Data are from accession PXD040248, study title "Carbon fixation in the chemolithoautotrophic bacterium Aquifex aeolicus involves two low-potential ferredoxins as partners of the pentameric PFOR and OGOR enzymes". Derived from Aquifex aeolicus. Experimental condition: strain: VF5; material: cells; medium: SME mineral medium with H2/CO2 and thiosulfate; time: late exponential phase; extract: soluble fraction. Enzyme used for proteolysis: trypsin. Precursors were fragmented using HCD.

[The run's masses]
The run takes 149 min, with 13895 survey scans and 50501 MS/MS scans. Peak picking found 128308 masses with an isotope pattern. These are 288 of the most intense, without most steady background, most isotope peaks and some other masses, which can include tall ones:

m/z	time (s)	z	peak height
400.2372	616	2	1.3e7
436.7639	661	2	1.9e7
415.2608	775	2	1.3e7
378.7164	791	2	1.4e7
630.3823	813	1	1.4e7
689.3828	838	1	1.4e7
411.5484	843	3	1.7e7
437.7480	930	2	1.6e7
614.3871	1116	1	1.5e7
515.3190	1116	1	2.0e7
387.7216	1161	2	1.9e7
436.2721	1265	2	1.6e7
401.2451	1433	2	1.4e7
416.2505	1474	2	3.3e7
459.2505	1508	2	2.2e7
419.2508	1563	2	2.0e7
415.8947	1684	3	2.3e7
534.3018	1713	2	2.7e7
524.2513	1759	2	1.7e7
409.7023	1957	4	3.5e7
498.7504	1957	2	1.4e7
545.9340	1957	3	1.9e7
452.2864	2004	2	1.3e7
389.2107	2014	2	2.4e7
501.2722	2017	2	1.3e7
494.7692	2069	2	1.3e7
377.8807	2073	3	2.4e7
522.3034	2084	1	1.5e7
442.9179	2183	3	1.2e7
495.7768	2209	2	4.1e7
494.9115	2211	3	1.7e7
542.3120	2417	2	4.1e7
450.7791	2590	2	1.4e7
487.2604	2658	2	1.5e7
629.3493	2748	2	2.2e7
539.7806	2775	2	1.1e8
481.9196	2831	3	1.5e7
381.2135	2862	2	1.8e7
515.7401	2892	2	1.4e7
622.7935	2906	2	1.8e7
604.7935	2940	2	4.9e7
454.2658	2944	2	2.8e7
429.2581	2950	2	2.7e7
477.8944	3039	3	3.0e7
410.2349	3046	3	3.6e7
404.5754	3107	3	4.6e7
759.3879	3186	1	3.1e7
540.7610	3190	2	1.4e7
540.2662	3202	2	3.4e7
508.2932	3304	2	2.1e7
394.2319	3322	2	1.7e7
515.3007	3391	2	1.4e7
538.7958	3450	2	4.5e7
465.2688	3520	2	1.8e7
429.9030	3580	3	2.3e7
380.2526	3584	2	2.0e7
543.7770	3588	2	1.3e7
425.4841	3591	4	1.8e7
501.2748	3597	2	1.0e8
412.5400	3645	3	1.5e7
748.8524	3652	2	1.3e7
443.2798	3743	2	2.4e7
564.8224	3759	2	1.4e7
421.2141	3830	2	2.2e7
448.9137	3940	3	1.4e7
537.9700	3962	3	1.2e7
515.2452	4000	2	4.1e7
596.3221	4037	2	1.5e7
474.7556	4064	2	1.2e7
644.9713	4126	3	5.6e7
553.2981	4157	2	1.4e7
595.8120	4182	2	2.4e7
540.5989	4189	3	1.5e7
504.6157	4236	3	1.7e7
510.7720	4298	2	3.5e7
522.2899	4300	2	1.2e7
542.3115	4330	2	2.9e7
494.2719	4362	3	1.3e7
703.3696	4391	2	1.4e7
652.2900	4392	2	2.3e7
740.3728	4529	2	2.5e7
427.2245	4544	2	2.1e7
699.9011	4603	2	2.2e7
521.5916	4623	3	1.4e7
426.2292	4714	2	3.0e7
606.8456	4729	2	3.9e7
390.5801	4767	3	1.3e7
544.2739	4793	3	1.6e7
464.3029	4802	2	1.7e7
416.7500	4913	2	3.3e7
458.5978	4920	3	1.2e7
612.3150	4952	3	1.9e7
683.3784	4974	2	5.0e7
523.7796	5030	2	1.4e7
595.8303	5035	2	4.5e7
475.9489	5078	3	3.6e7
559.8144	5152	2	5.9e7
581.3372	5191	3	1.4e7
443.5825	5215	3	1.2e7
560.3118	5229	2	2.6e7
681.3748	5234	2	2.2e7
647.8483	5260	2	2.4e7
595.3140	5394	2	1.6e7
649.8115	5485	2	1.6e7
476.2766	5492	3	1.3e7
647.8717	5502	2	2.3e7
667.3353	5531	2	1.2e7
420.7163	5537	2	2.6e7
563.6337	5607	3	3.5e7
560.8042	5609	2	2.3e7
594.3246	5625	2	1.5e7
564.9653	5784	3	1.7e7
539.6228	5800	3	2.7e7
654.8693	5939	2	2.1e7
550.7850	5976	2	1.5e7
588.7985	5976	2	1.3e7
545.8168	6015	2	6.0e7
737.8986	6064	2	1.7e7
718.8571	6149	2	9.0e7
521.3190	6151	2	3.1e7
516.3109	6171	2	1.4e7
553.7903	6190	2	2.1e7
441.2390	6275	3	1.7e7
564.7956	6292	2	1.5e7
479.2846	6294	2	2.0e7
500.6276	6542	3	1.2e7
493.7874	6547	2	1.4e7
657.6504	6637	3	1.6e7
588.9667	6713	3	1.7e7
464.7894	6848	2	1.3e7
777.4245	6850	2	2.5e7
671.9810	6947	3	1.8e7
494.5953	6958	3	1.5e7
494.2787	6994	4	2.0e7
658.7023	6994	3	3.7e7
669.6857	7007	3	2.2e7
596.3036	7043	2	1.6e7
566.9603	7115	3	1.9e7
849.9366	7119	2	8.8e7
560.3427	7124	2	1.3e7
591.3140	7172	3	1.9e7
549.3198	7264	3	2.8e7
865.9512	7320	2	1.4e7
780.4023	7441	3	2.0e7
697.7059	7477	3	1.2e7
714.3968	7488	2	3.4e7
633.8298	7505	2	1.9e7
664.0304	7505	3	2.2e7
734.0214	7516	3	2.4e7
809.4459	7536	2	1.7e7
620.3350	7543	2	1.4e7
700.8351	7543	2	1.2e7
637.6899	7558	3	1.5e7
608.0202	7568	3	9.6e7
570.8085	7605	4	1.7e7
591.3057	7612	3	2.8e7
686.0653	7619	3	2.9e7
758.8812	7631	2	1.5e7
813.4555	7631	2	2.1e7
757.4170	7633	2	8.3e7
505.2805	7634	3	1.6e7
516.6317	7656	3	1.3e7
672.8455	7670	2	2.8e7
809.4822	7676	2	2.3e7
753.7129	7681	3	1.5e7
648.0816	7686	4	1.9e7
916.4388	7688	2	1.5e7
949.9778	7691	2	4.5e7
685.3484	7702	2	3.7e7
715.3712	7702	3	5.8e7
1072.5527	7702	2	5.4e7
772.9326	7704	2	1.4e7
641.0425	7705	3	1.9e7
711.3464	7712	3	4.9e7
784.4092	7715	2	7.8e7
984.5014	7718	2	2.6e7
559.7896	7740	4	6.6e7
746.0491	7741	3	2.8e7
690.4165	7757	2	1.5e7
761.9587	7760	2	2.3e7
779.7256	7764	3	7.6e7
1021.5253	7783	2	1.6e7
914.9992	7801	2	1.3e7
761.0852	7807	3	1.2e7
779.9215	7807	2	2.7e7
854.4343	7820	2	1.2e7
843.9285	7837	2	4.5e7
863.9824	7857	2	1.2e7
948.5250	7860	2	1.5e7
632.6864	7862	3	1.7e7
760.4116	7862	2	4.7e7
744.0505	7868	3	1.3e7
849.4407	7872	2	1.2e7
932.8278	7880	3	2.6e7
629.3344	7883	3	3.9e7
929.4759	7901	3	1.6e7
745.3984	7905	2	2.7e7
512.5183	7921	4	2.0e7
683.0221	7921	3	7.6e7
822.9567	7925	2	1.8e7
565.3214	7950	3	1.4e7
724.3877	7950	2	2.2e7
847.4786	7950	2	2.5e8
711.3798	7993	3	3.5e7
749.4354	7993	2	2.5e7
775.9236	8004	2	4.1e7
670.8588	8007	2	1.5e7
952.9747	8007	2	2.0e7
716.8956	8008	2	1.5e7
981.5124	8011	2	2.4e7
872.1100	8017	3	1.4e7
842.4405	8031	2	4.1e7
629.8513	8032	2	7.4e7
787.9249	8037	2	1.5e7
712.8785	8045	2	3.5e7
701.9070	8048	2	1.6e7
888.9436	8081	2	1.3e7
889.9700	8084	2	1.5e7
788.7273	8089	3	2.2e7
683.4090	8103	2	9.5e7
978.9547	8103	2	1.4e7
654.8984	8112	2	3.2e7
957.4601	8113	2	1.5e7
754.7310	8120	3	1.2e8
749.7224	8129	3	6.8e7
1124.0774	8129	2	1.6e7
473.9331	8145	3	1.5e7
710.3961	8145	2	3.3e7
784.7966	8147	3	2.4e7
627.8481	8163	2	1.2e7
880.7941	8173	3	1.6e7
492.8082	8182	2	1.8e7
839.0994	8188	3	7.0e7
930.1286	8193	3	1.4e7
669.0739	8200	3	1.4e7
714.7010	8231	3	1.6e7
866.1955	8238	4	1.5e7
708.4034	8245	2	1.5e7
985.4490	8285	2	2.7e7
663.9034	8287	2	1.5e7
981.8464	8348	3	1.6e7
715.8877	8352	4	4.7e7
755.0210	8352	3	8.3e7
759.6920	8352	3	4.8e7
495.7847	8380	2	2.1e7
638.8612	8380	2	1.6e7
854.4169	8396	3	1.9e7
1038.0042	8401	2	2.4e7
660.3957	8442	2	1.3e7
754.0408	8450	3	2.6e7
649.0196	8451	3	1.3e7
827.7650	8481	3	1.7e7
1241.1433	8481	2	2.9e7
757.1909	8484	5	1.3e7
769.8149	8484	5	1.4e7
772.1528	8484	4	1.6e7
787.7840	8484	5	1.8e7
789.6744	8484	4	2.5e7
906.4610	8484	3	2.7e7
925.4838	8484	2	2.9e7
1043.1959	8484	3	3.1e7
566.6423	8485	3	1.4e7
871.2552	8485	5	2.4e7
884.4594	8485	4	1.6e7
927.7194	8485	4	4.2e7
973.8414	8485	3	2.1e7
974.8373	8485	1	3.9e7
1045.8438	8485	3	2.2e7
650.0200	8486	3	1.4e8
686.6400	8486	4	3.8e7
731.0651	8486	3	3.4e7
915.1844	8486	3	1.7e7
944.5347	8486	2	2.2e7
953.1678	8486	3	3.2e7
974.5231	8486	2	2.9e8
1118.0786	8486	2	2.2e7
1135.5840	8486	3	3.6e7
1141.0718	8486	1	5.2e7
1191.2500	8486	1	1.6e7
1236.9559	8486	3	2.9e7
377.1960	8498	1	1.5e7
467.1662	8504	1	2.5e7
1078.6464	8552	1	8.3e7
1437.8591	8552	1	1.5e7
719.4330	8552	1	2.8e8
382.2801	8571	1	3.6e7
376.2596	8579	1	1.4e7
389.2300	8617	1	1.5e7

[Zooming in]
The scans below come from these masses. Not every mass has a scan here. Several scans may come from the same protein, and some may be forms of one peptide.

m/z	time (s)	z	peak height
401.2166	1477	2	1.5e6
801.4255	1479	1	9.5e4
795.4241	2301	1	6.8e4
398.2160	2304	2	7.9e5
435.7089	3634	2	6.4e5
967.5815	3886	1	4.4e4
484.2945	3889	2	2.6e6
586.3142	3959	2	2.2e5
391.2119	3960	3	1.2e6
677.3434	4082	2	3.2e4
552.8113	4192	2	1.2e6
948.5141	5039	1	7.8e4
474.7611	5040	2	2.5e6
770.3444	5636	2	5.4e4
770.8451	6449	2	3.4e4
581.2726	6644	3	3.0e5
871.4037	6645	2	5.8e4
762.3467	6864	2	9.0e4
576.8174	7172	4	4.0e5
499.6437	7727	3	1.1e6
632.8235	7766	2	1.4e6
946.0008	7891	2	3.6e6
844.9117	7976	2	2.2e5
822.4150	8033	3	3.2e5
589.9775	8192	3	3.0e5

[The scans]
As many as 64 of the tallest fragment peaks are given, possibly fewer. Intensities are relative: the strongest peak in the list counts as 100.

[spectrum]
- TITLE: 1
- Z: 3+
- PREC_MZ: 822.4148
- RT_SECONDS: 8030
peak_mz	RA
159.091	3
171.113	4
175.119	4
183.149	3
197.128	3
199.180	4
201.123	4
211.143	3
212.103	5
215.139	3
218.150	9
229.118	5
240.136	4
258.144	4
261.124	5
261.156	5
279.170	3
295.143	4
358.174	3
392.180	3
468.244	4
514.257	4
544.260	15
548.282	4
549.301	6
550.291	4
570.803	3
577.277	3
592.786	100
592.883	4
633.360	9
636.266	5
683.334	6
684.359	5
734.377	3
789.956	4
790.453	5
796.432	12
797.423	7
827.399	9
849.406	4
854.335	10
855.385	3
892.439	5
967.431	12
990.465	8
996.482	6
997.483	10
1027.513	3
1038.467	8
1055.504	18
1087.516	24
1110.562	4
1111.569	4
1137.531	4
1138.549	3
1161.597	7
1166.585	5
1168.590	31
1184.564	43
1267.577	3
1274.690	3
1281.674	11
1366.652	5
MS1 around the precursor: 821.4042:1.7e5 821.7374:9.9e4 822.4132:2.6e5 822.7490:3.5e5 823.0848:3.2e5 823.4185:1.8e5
Suggested sequence: IDASVYKDYIIPPYYDSMIAK
How sure: 99%
Protein: Biotin carboxylase (accC2, O67449)
Peak annotations:
218.150	y2+
549.301	y5+
827.399	y7+
990.465	y8+
1087.516	y9+
544.260	y9++
1184.564	y10+
592.786	y10++
229.118	b2+
892.439	b8+
1055.504	b9+
1168.590	b10+
1281.674	b11+
468.244	b5-H2O+
201.123	a2+
1027.513	a9+
183.149	internal IP-CO
211.143	internal IP
240.136	internal ASV-H2O
258.144	internal ASV
261.124	internal PY
358.174	internal PPY
392.180	internal DYI
636.266	internal PPYYD

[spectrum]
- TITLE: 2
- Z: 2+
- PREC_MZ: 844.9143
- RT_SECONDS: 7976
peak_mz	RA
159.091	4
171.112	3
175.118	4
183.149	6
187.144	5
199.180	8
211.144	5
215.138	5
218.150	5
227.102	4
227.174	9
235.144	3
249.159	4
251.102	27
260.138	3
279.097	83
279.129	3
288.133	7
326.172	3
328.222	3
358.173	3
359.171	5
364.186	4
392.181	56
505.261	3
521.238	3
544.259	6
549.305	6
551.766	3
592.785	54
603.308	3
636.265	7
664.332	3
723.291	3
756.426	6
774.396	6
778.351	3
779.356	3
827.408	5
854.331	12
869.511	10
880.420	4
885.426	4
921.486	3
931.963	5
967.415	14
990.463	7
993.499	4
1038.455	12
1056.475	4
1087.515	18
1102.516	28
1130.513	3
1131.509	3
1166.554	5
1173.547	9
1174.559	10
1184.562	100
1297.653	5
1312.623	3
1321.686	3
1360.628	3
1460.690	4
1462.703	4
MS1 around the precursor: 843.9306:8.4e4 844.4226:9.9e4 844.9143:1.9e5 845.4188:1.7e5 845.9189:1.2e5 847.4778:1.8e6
Relative to scan 1, the neutral mass is about 776.41 Da lighter. The peaks in common include scan 1's y2+, y5+, y8+, y9+, y9++, y10+ and y10++. Moved by the same mass: scan 1's b9+ to 279.097 (b2+ here), b10+ to 392.181 (b3+ here), b11+ to 505.261 (b4+ here).
Suggested sequence: DYIIPPYYDSMIAK
How sure: 99%
Protein: Biotin carboxylase (accC2, O67449)
Peak annotations:
218.150	y2+
549.305	y5+
664.332	y6+
990.463	y8+
1087.515	y9+
544.259	y9++
1184.562	y10+
592.785	y10++
1297.653	y11+
279.097	b2+
392.181	b3+
505.261	b4+
1166.554	y10-H2O+
251.102	a2+
364.186	a3+
183.149	internal IP-CO
199.180	internal II-CO
211.144	internal IP
227.174	internal II
358.173	internal PPY
521.238	internal PPYY
636.265	internal PPYYD

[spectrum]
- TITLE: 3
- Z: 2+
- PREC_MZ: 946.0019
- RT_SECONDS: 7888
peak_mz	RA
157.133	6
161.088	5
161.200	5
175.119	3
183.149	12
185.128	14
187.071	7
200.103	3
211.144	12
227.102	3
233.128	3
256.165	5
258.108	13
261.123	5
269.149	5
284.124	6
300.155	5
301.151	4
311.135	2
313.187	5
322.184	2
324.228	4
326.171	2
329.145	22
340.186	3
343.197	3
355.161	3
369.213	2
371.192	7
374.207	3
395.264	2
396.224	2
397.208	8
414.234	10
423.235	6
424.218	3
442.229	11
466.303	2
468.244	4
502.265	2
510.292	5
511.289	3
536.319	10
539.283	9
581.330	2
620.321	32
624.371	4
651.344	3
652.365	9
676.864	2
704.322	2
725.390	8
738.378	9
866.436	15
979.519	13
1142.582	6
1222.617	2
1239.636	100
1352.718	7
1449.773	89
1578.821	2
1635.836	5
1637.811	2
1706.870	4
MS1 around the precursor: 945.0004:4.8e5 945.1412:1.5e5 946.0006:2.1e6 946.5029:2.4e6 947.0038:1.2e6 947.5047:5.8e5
Suggested sequence: IAAGEPLPYLQSDITFR
How sure: 99%
Protein: Biotin carboxylase (accC2, O67449)
Peak annotations:
175.119	y1+
322.184	y2+
423.235	y3+
536.319	y4+
651.344	y5+
738.378	y6+
866.436	y7+
979.519	y8+
1142.582	y9+
1239.636	y10+
620.321	y10++
1352.718	y11+
676.864	y11++
1449.773	y12+
725.390	y12++
1578.821	y13+
1635.836	y14+
1706.870	y15+
185.128	b2+
256.165	b3+
313.187	b4+
442.229	b5+
539.283	b6+
652.365	b7+
1222.617	y10-NH3+
424.218	b5-H2O+
157.133	a2+
414.234	a5+
511.289	a6+
624.371	a7+
183.149	internal PL-CO
187.071	internal GE
200.103	internal AAG
211.144	internal PL
227.102	internal EP
233.128	internal PY-CO
258.108	internal AGE
261.123	internal PY
284.124	internal GEP
329.145	internal AAGE
340.186	internal EPL
355.161	internal AGEP
374.207	internal LPY
397.208	internal GEPL
502.265	internal PYLQ
704.322	internal PYLQSD

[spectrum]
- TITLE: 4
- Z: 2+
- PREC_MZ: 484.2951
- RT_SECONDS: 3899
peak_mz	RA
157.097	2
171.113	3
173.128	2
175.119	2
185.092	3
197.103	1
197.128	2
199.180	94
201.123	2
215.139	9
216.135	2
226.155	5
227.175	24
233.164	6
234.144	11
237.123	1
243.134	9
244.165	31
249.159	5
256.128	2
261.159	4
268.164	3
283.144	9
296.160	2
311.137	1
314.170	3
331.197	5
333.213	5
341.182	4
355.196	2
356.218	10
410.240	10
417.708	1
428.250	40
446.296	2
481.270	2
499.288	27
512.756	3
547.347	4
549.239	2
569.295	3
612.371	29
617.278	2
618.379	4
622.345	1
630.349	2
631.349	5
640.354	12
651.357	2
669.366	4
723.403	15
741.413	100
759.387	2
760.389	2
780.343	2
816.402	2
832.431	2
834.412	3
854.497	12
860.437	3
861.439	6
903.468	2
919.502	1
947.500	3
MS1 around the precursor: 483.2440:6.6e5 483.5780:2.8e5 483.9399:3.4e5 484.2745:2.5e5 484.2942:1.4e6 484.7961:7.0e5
Suggested sequence: LIEIAPSPK
How sure: 99%
Protein: Biotin carboxylase (accC2, O67449)
Peak annotations:
244.165	y2+
331.197	y3+
428.250	y4+
499.288	y5+
612.371	y6+
741.413	y7+
854.497	y8+
227.175	b2+
356.218	b3+
226.155	y2-H2O+
314.170	y3-NH3+
410.240	y4-H2O+
723.403	y7-H2O+
199.180	a2+
157.097	internal PS-CO
185.092	internal PS
215.139	internal IE-CO
243.134	internal IE
256.128	internal APS

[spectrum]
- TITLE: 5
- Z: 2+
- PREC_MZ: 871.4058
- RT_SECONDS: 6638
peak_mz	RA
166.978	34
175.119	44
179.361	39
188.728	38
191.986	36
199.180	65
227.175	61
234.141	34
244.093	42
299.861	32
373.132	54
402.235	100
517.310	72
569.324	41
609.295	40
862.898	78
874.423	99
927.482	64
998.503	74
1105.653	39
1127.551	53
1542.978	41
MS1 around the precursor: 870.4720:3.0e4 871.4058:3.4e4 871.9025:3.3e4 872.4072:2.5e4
Suggested sequence: NEEELEKNFESAFR
How sure: 90%
Protein: Biotin carboxylase (accC2, O67449)
Peak annotations:
175.119	y1+
609.295	y5+
998.503	y8+
1127.551	y9+
244.093	b2+
373.132	b3+
862.898	prec-NH3++

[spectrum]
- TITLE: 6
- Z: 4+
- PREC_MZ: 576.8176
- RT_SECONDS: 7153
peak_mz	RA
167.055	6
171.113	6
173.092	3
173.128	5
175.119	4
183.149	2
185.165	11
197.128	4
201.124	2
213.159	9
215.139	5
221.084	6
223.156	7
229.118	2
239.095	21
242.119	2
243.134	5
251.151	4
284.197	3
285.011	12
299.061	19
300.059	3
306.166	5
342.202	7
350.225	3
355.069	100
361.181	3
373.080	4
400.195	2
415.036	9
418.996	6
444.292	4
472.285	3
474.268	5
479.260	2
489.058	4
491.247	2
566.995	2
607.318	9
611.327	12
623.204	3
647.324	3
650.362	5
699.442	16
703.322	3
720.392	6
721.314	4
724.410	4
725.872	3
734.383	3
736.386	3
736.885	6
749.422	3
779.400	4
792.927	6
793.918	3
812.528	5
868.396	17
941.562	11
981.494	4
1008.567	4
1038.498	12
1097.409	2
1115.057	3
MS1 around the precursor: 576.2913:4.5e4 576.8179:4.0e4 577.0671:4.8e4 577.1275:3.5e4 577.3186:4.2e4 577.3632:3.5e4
Suggested sequence: HIEVQILGDKYGNIIHLGER
How sure: 99%
Protein: Biotin carboxylase (accC2, O67449)
Peak annotations:
175.119	y1+
361.181	y3+
474.268	y4+
611.327	y5+
306.166	y5++
724.410	y6+
1008.567	y9+
650.362	y11++
736.386	y13++
792.927	y14++
251.151	b2+
479.260	b4+
607.318	b5+
734.383	b13++
725.872	b13-NH3++
223.156	a2+
Apparently also in the isolation window: VLELPLIQTK (2+, m/z 577.36): b2+ 213.159, b3+ 342.202, y6+ 699.442, y7+ 812.528, y8+ 941.562

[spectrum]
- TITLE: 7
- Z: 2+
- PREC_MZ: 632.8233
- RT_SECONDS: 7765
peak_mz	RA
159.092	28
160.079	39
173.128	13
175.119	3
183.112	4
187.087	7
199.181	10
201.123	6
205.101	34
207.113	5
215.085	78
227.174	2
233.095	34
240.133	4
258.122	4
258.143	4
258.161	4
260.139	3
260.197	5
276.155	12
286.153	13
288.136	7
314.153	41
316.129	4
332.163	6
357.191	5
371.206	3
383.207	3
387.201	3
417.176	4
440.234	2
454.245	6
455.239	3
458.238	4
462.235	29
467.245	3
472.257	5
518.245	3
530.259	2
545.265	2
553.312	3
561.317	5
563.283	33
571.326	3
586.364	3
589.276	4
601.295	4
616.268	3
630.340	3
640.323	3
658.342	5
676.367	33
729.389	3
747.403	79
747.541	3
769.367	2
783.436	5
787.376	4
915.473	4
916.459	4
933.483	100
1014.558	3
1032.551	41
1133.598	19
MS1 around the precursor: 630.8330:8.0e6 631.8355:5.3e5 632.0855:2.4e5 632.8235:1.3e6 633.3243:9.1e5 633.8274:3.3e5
Suggested sequence: MTVWALTWEK
How sure: 99%
Protein: Biotin carboxylase (accC2, O67449)
Peak annotations:
276.155	y2+
462.235	y3+
563.283	y4+
676.367	y5+
747.403	y6+
933.483	y7+
467.245	y7++
1032.551	y8+
1133.598	y9+
233.095	b2+
332.163	b3+
518.245	b4+
589.276	b5+
258.143	y2-H2O+
729.389	y6-H2O+
915.473	y7-H2O+
916.459	y7-NH3+
458.238	y7-H2O++
215.085	b2-H2O+
314.153	b3-H2O+
205.101	a2+
173.128	internal TV-CO
183.112	internal TV-H2O
201.123	internal TV
258.122	internal WA
258.161	internal VW-CO
260.139	internal TW-CO
286.153	internal VW
288.136	internal TW
316.129	internal WE
357.191	internal VWA
371.206	internal WAL
387.201	internal TVW
417.176	internal TWE
472.257	internal WALT
530.259	internal LTWE
159.092	immonium W

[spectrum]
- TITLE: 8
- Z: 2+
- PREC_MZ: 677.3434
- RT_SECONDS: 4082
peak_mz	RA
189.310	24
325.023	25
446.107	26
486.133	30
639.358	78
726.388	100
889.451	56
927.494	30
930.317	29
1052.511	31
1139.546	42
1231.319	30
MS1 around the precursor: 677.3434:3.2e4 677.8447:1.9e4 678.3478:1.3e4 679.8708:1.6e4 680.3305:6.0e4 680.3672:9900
Suggested sequence: ITSYYSPGGPGVR
How sure: 90%
Protein: Biotin carboxylase (accC2, O67449)
Peak annotations:
639.358	y7+
726.388	y8+
889.451	y9+
1052.511	y10+
1139.546	y11+

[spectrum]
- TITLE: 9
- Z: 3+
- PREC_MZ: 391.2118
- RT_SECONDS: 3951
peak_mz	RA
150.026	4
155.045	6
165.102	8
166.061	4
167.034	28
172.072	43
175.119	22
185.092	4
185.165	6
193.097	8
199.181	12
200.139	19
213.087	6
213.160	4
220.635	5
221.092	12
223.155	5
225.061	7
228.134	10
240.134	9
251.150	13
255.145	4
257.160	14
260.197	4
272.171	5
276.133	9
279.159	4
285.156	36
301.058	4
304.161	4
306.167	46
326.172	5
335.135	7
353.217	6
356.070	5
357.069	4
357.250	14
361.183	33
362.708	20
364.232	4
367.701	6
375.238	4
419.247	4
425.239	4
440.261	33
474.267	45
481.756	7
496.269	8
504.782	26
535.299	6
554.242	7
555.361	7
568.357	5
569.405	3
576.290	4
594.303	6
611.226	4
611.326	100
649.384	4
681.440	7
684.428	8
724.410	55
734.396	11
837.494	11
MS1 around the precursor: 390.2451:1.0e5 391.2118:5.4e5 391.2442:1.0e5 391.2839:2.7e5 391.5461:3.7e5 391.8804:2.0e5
Against scan 6, the neutral mass is about 1132.63 Da lighter. Shared peaks include that scan's y1+, y3+, y4+, y5+, y5++ and y6+.
Suggested sequence: YGNIIHLGER
How sure: 99%
Protein: Biotin carboxylase (accC2, O67449)
Peak annotations:
175.119	y1+
304.161	y2+
361.183	y3+
474.267	y4+
611.326	y5+
306.167	y5++
724.410	y6+
362.708	y6++
837.494	y7+
419.247	y7++
504.782	y9++
221.092	b2+
335.135	b3+
594.303	y5-NH3+
496.269	y9-NH3++
193.097	a2+
172.072	internal GN
200.139	internal NI-CO
223.155	internal IH-CO
228.134	internal NI
251.150	internal IH
285.156	internal GNI
364.232	internal IIH

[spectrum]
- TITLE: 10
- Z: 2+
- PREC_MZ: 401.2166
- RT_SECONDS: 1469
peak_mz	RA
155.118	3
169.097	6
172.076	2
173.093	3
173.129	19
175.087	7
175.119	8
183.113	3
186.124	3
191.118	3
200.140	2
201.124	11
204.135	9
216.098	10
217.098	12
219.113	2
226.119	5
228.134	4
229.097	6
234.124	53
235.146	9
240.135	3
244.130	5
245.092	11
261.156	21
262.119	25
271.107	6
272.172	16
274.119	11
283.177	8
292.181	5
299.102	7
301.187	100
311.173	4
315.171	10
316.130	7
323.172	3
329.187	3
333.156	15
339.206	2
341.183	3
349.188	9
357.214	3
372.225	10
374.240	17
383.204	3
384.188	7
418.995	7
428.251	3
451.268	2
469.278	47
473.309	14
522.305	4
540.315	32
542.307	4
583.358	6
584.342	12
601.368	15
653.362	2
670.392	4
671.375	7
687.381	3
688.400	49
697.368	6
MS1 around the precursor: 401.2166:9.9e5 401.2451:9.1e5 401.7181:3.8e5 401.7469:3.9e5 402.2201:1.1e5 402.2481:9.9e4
Suggested sequence: NFAPAPGK
How sure: 99%
Protein: Biotin carboxylase (accC2, O67449)
Peak annotations:
204.135	y2+
301.187	y3+
372.225	y4+
469.278	y5+
235.146	y5++
540.315	y6+
687.381	y7+
262.119	b2+
333.156	b3+
186.124	y2-H2O+
283.177	y3-H2O+
245.092	b2-NH3+
316.130	b3-NH3+
234.124	a2+
169.097	internal AP
191.118	internal FA-CO
219.113	internal FA
226.119	internal APG
240.135	internal APA
323.172	internal PAPG
Apparently also in the isolation window: LSQVLNK (2+, m/z 401.25): b2+ 201.124, y2+ 261.156, y3+ 374.240, b4+ 428.251, y4+ 473.309, y5+ 601.368, y6+ 688.400

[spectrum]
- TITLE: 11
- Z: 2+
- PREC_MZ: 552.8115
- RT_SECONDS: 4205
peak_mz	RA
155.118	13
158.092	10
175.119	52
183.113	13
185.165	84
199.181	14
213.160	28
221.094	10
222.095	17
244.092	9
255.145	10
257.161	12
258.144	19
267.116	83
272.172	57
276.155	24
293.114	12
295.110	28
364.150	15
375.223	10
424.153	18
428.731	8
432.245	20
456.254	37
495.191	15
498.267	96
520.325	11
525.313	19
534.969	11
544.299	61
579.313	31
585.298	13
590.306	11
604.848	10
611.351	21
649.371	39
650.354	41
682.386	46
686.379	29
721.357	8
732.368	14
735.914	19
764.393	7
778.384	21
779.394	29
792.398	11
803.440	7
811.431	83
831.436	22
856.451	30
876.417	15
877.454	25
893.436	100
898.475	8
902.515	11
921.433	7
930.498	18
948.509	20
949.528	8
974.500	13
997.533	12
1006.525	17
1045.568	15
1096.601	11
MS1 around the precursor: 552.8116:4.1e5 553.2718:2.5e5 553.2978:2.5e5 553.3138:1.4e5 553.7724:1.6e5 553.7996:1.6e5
Suggested sequence: RALDEFVVR
How sure: 99%
Protein: Biotin carboxylase (accC2, O67449)
Peak annotations:
175.119	y1+
520.325	y4+
649.371	y5+
764.393	y6+
948.509	y8+
456.254	b4+
585.298	b5+
732.368	b6+
831.436	b7+
930.498	b8+
158.092	y1-NH3+
257.161	y2-NH3+
803.440	a7+
902.515	a8+
544.299	prec-NH3++
Apparently also in the isolation window: MYEAIPEPR (2+, m/z 553.27): y2+ 272.172, b2+ 295.110, b3+ 424.153, b4+ 495.191, y4+ 498.267, y5+ 611.351, y6+ 682.386, y7+ 811.431, y8+ 974.500

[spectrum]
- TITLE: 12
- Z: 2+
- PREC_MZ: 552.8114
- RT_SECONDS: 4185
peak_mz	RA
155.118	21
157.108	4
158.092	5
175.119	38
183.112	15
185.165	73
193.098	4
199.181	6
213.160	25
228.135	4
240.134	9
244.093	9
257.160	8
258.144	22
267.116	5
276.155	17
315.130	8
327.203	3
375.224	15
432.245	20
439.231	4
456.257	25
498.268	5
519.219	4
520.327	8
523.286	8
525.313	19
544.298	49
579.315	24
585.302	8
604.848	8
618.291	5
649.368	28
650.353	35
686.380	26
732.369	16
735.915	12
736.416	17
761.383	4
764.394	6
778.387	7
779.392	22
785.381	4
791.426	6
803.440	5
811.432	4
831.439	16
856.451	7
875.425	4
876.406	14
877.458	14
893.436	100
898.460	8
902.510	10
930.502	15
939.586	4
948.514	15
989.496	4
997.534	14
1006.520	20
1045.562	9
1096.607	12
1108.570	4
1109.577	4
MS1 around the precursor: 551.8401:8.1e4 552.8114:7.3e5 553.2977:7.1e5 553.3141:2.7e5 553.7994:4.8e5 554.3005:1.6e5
The same precursor as scan 11 and at about the same time. Recurring here: scan 11's b6+, b7+, b8+, y1+, y4+, y5+, y6+ and y8+.
Suggested sequence: RALDEFVVR
How sure: 99%
Protein: Biotin carboxylase (accC2, O67449)
Peak annotations:
175.119	y1+
520.327	y4+
649.368	y5+
764.394	y6+
948.514	y8+
456.257	b4+
585.302	b5+
732.369	b6+
831.439	b7+
930.502	b8+
157.108	y1-H2O+
158.092	y1-NH3+
257.160	y2-NH3+
439.231	b4-NH3+
803.440	a7+
902.510	a8+
544.298	prec-NH3++
Apparently also in the isolation window: VLNEAFGVEK (2+, m/z 553.30): b2+ 213.160, y2+ 276.155, b3+ 327.203, y3+ 375.224, y4+ 432.245, y5+ 579.315, y6+ 650.353, y7+ 779.392, y8+ 893.436, y9+ 1006.520

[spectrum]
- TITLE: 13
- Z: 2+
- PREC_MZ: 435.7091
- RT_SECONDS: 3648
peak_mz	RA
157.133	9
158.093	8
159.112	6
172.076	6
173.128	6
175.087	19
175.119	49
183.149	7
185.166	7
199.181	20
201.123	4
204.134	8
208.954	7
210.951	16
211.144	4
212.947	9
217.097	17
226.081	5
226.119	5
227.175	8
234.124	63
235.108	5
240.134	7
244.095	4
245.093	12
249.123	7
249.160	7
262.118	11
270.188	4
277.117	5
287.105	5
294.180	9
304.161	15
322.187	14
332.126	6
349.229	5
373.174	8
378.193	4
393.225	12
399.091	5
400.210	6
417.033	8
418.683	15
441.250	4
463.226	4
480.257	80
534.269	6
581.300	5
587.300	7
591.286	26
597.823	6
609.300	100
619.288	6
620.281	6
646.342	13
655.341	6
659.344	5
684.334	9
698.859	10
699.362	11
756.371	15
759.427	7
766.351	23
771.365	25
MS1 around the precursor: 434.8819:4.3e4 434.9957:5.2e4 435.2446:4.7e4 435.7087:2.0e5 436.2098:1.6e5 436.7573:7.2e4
Suggested sequence: NFESAFR
How sure: 99%
Protein: Biotin carboxylase (accC2, O67449)
Peak annotations:
175.119	y1+
322.187	y2+
393.225	y3+
480.257	y4+
609.300	y5+
756.371	y6+
262.118	b2+
158.093	y1-NH3+
463.226	y4-NH3+
591.286	y5-H2O+
245.093	b2-NH3+
234.124	a2+
249.123	internal FE-CO
277.117	internal FE

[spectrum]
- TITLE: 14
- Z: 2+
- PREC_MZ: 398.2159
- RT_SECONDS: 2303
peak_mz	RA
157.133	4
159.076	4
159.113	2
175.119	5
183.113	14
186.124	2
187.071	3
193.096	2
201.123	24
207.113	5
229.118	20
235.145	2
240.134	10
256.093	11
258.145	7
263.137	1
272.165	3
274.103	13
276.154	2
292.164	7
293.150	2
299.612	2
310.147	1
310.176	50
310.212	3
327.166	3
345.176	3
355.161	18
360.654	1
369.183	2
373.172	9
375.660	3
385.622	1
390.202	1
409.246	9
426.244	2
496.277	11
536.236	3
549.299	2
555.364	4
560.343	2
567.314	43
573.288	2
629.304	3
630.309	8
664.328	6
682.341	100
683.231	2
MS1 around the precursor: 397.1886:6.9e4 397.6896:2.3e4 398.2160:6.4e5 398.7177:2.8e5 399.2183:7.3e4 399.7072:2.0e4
Suggested sequence: IDASVYK
How sure: 99%
Protein: Biotin carboxylase (accC2, O67449)
Peak annotations:
310.176	y2+
409.246	y3+
496.277	y4+
567.314	y5+
682.341	y6+
229.118	b2+
292.164	y2-H2O+
293.150	y2-NH3+
549.299	y5-H2O+
664.328	y6-H2O+
201.123	a2+
159.076	internal AS
187.071	internal DA
235.145	internal VY-CO
240.134	internal ASV-H2O
256.093	internal DAS-H2O
258.145	internal ASV
263.137	internal VY
274.103	internal DAS
373.172	internal DASV

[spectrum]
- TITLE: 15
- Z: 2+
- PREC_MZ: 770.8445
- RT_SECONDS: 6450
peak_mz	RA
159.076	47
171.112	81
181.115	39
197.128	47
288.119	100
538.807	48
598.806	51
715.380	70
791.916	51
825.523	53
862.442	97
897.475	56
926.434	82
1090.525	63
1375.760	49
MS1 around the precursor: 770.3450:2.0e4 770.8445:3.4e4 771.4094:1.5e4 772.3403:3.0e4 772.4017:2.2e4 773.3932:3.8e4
Suggested sequence: TGEYYFIEM[Oxidation]NTR isolated at M+1
How sure: 70%
Protein: Biotin carboxylase (accC2, O67449), if the peptide is right
Peak annotations:
926.434	y7+
159.076	b2+
288.119	b3+
862.442	y7-CH4SO+

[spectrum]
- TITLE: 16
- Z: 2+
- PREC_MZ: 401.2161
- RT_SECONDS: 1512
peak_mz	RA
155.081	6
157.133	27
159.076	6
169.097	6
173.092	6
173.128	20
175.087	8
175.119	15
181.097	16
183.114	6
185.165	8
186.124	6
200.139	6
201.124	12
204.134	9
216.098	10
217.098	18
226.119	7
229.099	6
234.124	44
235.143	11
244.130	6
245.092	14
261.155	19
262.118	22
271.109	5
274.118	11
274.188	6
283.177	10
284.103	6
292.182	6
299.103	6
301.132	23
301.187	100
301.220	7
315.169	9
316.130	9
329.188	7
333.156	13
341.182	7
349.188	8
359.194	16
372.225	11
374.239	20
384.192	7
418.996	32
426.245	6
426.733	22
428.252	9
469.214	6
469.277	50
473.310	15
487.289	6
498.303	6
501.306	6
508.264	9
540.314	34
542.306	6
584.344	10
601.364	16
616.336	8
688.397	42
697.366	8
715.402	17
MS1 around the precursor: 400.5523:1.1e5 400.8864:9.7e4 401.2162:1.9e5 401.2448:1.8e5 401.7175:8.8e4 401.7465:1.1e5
The same precursor as scan 10. The peaks in common include scan 10's b2+, b3+, y2+, y3+, y4+, y5+, y5++ and y6+.
Suggested sequence: NFAPAPGK
How sure: 99%
Protein: Biotin carboxylase (accC2, O67449)
Peak annotations:
204.134	y2+
301.187	y3+
372.225	y4+
469.277	y5+
235.143	y5++
540.314	y6+
262.118	b2+
333.156	b3+
186.124	y2-H2O+
283.177	y3-H2O+
245.092	b2-NH3+
316.130	b3-NH3+
234.124	a2+
226.119	internal APG

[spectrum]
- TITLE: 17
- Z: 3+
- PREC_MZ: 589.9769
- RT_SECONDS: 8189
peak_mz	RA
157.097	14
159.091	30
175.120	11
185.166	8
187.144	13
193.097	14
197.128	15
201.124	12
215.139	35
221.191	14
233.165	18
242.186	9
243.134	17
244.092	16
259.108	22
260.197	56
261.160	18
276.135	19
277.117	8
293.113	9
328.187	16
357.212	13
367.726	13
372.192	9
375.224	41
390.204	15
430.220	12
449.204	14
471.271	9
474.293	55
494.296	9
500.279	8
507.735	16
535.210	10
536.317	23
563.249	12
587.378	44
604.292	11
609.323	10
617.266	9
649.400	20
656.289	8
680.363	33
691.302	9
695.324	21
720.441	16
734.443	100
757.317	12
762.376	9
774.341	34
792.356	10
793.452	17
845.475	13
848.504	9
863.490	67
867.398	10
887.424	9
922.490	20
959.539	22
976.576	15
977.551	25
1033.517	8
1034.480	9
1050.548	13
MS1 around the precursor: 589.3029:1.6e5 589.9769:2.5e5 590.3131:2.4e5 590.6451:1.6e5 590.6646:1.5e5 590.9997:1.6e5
Suggested sequence: VGYENAGTLEFLVDLK
How sure: 99%
Protein: Biotin carboxylase (accC2, O67449)
Peak annotations:
260.197	y2+
375.224	y3+
474.293	y4+
587.378	y5+
734.443	y6+
367.726	y6++
863.490	y7+
976.576	y8+
157.097	b2+
449.204	b4+
563.249	b5+
691.302	b7+
792.356	b8+
1034.480	b10+
242.186	y2-H2O+
357.212	y3-H2O+
845.475	y7-H2O+
959.539	y8-NH3+
774.341	b8-H2O+
887.424	b9-H2O+
187.144	internal TL-CO
197.128	internal TL-H2O
215.139	internal TL
233.165	internal FL-CO
243.134	internal LE
244.092	internal EN
259.108	internal EF-H2O
261.160	internal FL
277.117	internal EF
293.113	internal YE
328.187	internal LVD
372.192	internal LEF-H2O
390.204	internal LEF

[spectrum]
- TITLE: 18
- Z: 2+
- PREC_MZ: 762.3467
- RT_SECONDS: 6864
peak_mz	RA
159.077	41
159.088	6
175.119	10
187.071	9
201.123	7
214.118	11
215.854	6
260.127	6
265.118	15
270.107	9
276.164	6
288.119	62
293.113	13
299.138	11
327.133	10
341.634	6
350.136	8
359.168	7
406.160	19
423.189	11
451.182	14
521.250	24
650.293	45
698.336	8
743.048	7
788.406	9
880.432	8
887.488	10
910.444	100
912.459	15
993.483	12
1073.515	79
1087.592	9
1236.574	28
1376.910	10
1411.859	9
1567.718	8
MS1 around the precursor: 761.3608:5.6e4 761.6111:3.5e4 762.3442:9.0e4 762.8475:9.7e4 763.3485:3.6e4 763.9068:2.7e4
Suggested sequence: TGEYYFIEMNTR
How sure: 99%
Protein: Biotin carboxylase (accC2, O67449)
Peak annotations:
175.119	y1+
276.164	y2+
521.250	y4+
650.293	y5+
910.444	y7+
1073.515	y8+
1236.574	y9+
159.077	b2+
288.119	b3+
451.182	b4+
270.107	b3-H2O+
260.127	a3+
423.189	a4+
187.071	internal GE
265.118	internal EY-CO
293.113	internal EY
299.138	internal YY-CO
327.133	internal YY
350.136	internal GEY

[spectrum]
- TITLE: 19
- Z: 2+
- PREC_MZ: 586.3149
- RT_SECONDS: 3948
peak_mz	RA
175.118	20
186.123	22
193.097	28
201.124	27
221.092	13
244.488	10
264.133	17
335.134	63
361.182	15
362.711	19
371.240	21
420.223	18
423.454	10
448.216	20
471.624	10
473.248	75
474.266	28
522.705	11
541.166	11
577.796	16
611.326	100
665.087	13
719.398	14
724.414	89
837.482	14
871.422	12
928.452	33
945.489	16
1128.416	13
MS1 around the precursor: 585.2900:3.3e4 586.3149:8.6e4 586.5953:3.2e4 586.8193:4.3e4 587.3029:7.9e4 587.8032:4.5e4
Same neutral mass as scan 9, at another charge and at about the same time. Shared peaks include scan 9's b3+, y1+, y3+, y4+, y5+, y6+, y6++ and y7+.
Suggested sequence: YGNIIHLGER
How sure: 99%
Protein: Biotin carboxylase (accC2, O67449)
Peak annotations:
175.118	y1+
361.182	y3+
474.266	y4+
611.326	y5+
724.414	y6+
362.711	y6++
837.482	y7+
221.092	b2+
335.134	b3+
448.216	b4+
193.097	a2+
420.223	a4+
577.796	prec-NH3++

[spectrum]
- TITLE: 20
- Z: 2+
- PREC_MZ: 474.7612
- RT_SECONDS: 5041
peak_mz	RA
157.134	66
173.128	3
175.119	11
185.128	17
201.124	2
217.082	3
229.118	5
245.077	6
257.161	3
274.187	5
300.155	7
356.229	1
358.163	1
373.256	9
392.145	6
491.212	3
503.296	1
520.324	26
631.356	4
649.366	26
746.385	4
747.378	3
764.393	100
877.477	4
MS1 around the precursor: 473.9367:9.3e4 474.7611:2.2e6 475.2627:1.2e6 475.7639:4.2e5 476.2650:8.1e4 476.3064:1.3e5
Relative to scan 12, the neutral mass is about 156.10 Da lighter. Shared peaks include scan 12's y1+, y4+, y5+ and y6+. Shifted by that mass: that scan's b4+ to 300.155 (b3+ here).
Suggested sequence: ALDEFVVR
How sure: 99%
Protein: Biotin carboxylase (accC2, O67449)
Peak annotations:
175.119	y1+
274.187	y2+
373.256	y3+
520.324	y4+
649.366	y5+
764.393	y6+
877.477	y7+
185.128	b2+
300.155	b3+
257.161	y2-NH3+
356.229	y3-NH3+
503.296	y4-NH3+
631.356	y5-H2O+
746.385	y6-H2O+
157.134	a2+
201.124	internal LD-CO
217.082	internal DE-CO
229.118	internal LD
245.077	internal DE
358.163	internal LDE
392.145	internal DEF
491.212	internal DEFV

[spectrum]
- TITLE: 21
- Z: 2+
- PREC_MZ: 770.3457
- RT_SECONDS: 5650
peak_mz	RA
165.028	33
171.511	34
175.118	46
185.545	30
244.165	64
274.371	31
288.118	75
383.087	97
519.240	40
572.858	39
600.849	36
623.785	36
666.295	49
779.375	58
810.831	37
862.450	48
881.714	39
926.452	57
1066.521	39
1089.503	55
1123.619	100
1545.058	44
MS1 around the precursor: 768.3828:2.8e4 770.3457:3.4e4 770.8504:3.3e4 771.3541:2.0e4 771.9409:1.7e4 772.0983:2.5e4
Compared with scan 18, the neutral mass is about 16.00 Da heavier. Recurring here: scan 18's b3+ and y1+. Moved by the same mass: that scan's y5+ to 666.295, y7+ to 926.452, y8+ to 1089.503.
Suggested sequence: TGEYYFIEM[Oxidation]NTR
How sure: 99%
Protein: Biotin carboxylase (accC2, O67449)
Peak annotations:
175.118	y1+
666.295	y5+
779.375	y6+
926.452	y7+
1089.503	y8+
288.118	b3+
519.240	y4-H2O+
862.450	y7-CH4SO+

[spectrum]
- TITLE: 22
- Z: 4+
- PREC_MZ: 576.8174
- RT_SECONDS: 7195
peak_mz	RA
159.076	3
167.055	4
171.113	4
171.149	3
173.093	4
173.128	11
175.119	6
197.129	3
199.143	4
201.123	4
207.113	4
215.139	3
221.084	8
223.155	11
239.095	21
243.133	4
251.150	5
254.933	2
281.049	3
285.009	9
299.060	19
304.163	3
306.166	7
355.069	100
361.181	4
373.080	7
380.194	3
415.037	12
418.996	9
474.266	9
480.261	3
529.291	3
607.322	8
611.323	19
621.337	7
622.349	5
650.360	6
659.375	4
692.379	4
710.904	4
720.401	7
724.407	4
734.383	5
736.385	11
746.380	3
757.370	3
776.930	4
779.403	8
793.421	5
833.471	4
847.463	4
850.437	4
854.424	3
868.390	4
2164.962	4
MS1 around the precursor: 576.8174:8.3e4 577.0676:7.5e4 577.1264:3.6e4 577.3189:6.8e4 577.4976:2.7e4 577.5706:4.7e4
The same precursor as scan 6. Shared peaks include scan 6's y1+, y3+, y4+, y5+, y5++, y6+, y11++ and y13++.
Suggested sequence: HIEVQILGDKYGNIIHLGER
How sure: 99%
Protein: Biotin carboxylase (accC2, O67449)
Peak annotations:
175.119	y1+
304.163	y2+
361.181	y3+
474.266	y4+
611.323	y5+
306.166	y5++
724.407	y6+
650.360	y11++
736.385	y13++
251.150	b2+
380.194	b3+
607.322	b5+
720.401	b6+
734.383	b13++
847.463	b15++
223.155	a2+

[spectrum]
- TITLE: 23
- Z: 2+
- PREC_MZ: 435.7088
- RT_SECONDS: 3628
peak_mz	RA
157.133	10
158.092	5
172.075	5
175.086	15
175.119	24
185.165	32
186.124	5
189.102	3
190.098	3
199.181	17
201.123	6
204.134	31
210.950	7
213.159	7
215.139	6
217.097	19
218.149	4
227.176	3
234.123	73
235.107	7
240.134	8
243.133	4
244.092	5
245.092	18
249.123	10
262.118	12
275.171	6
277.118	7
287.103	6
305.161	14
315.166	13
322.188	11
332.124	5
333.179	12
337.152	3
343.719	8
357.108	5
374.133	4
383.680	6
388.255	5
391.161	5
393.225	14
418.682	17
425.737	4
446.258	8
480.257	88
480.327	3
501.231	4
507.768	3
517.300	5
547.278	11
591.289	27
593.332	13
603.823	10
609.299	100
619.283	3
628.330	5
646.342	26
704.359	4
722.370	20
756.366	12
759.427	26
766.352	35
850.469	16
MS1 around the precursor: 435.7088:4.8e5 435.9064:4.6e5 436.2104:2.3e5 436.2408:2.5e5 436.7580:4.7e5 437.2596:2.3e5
Same precursor as scan 13 and at about the same time. The peaks in common include scan 13's b2+, y1+, y2+, y3+, y4+, y5+ and y6+.
Suggested sequence: NFESAFR
How sure: 99%
Protein: Biotin carboxylase (accC2, O67449)
Peak annotations:
175.119	y1+
322.188	y2+
393.225	y3+
480.257	y4+
609.299	y5+
756.366	y6+
262.118	b2+
391.161	b3+
158.092	y1-NH3+
305.161	y2-NH3+
591.289	y5-H2O+
245.092	b2-NH3+
374.133	b3-NH3+
234.123	a2+
249.123	internal FE-CO
277.118	internal FE

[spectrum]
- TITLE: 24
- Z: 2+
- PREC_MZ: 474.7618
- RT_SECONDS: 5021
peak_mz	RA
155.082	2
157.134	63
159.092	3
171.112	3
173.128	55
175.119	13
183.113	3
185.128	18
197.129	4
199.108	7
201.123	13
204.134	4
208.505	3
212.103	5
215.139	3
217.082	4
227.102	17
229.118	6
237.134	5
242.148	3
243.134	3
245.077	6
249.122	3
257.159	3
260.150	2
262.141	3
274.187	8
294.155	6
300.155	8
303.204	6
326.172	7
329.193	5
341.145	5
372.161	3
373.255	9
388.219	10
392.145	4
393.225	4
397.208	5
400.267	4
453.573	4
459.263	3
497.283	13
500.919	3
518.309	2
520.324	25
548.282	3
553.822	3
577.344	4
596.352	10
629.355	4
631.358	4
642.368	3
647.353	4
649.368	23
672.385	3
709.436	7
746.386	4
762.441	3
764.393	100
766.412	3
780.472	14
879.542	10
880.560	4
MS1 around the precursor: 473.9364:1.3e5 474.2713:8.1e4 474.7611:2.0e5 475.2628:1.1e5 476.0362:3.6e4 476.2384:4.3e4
Same precursor as scan 20 and at about the same time. Recurring here: that scan's b2+, b3+, y1+, y2+, y3+, y4+, y5+ and y6+.
Suggested sequence: ALDEFVVR
How sure: 99%
Protein: Biotin carboxylase (accC2, O67449)
Peak annotations:
175.119	y1+
274.187	y2+
373.255	y3+
520.324	y4+
649.368	y5+
764.393	y6+
185.128	b2+
300.155	b3+
257.159	y2-NH3+
631.358	y5-H2O+
746.386	y6-H2O+
157.134	a2+
217.082	internal DE-CO
229.118	internal LD
245.077	internal DE
392.145	internal DEF
Apparently also in the isolation window: SLNPEVAIVGHVGK (3+, m/z 473.94): b2+ 201.123, y2+ 204.134, y3+ 303.204, y5+ 497.283, y6+ 596.352, y7+ 709.436, y8+ 780.472, y9+ 879.542

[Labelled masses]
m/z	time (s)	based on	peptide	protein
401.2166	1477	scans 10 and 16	NFAPAPGK	accC2
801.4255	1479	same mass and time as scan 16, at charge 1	NFAPAPGK	accC2
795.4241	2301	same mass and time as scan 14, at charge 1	IDASVYK	accC2
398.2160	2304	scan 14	IDASVYK	accC2
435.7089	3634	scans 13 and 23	NFESAFR	accC2
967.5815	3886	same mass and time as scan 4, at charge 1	LIEIAPSPK	accC2
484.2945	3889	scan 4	LIEIAPSPK	accC2
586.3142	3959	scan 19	YGNIIHLGER	accC2
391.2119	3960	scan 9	YGNIIHLGER	accC2
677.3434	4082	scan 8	ITSYYSPGGPGVR	accC2
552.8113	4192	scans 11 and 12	RALDEFVVR	accC2
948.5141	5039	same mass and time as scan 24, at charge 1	ALDEFVVR	accC2
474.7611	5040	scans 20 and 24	ALDEFVVR	accC2
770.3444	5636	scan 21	TGEYYFIEM[Oxidation]NTR	accC2
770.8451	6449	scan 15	TGEYYFIEM[Oxidation]NTR isolated at M+1 (uncertain)	accC2, if the peptide is right
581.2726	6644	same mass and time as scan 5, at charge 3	NEEELEKNFESAFR	accC2
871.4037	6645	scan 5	NEEELEKNFESAFR	accC2
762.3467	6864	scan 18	TGEYYFIEMNTR	accC2
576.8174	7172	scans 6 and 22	HIEVQILGDKYGNIIHLGER	accC2
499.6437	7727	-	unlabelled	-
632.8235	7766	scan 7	MTVWALTWEK	accC2
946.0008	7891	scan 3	IAAGEPLPYLQSDITFR	accC2
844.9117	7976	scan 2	DYIIPPYYDSMIAK	accC2
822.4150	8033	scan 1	IDASVYKDYIIPPYYDSMIAK	accC2
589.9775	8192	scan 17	VGYENAGTLEFLVDLK	accC2

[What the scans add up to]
- Scans 1, 2, 3, 4, 5, 6, 7, 8, 9, 10, 11, 12, 13, 14, 16, 17, 18, 19, 20, 21, 22, 23 and 24: 16 peptides of Biotin carboxylase (accC2, O67449). These scans cover residues 172-185, 207-226, 237-245, 265-292, 315-331, 347-398 and 405-413 of its 477 residues. Scan 15 may belong here too.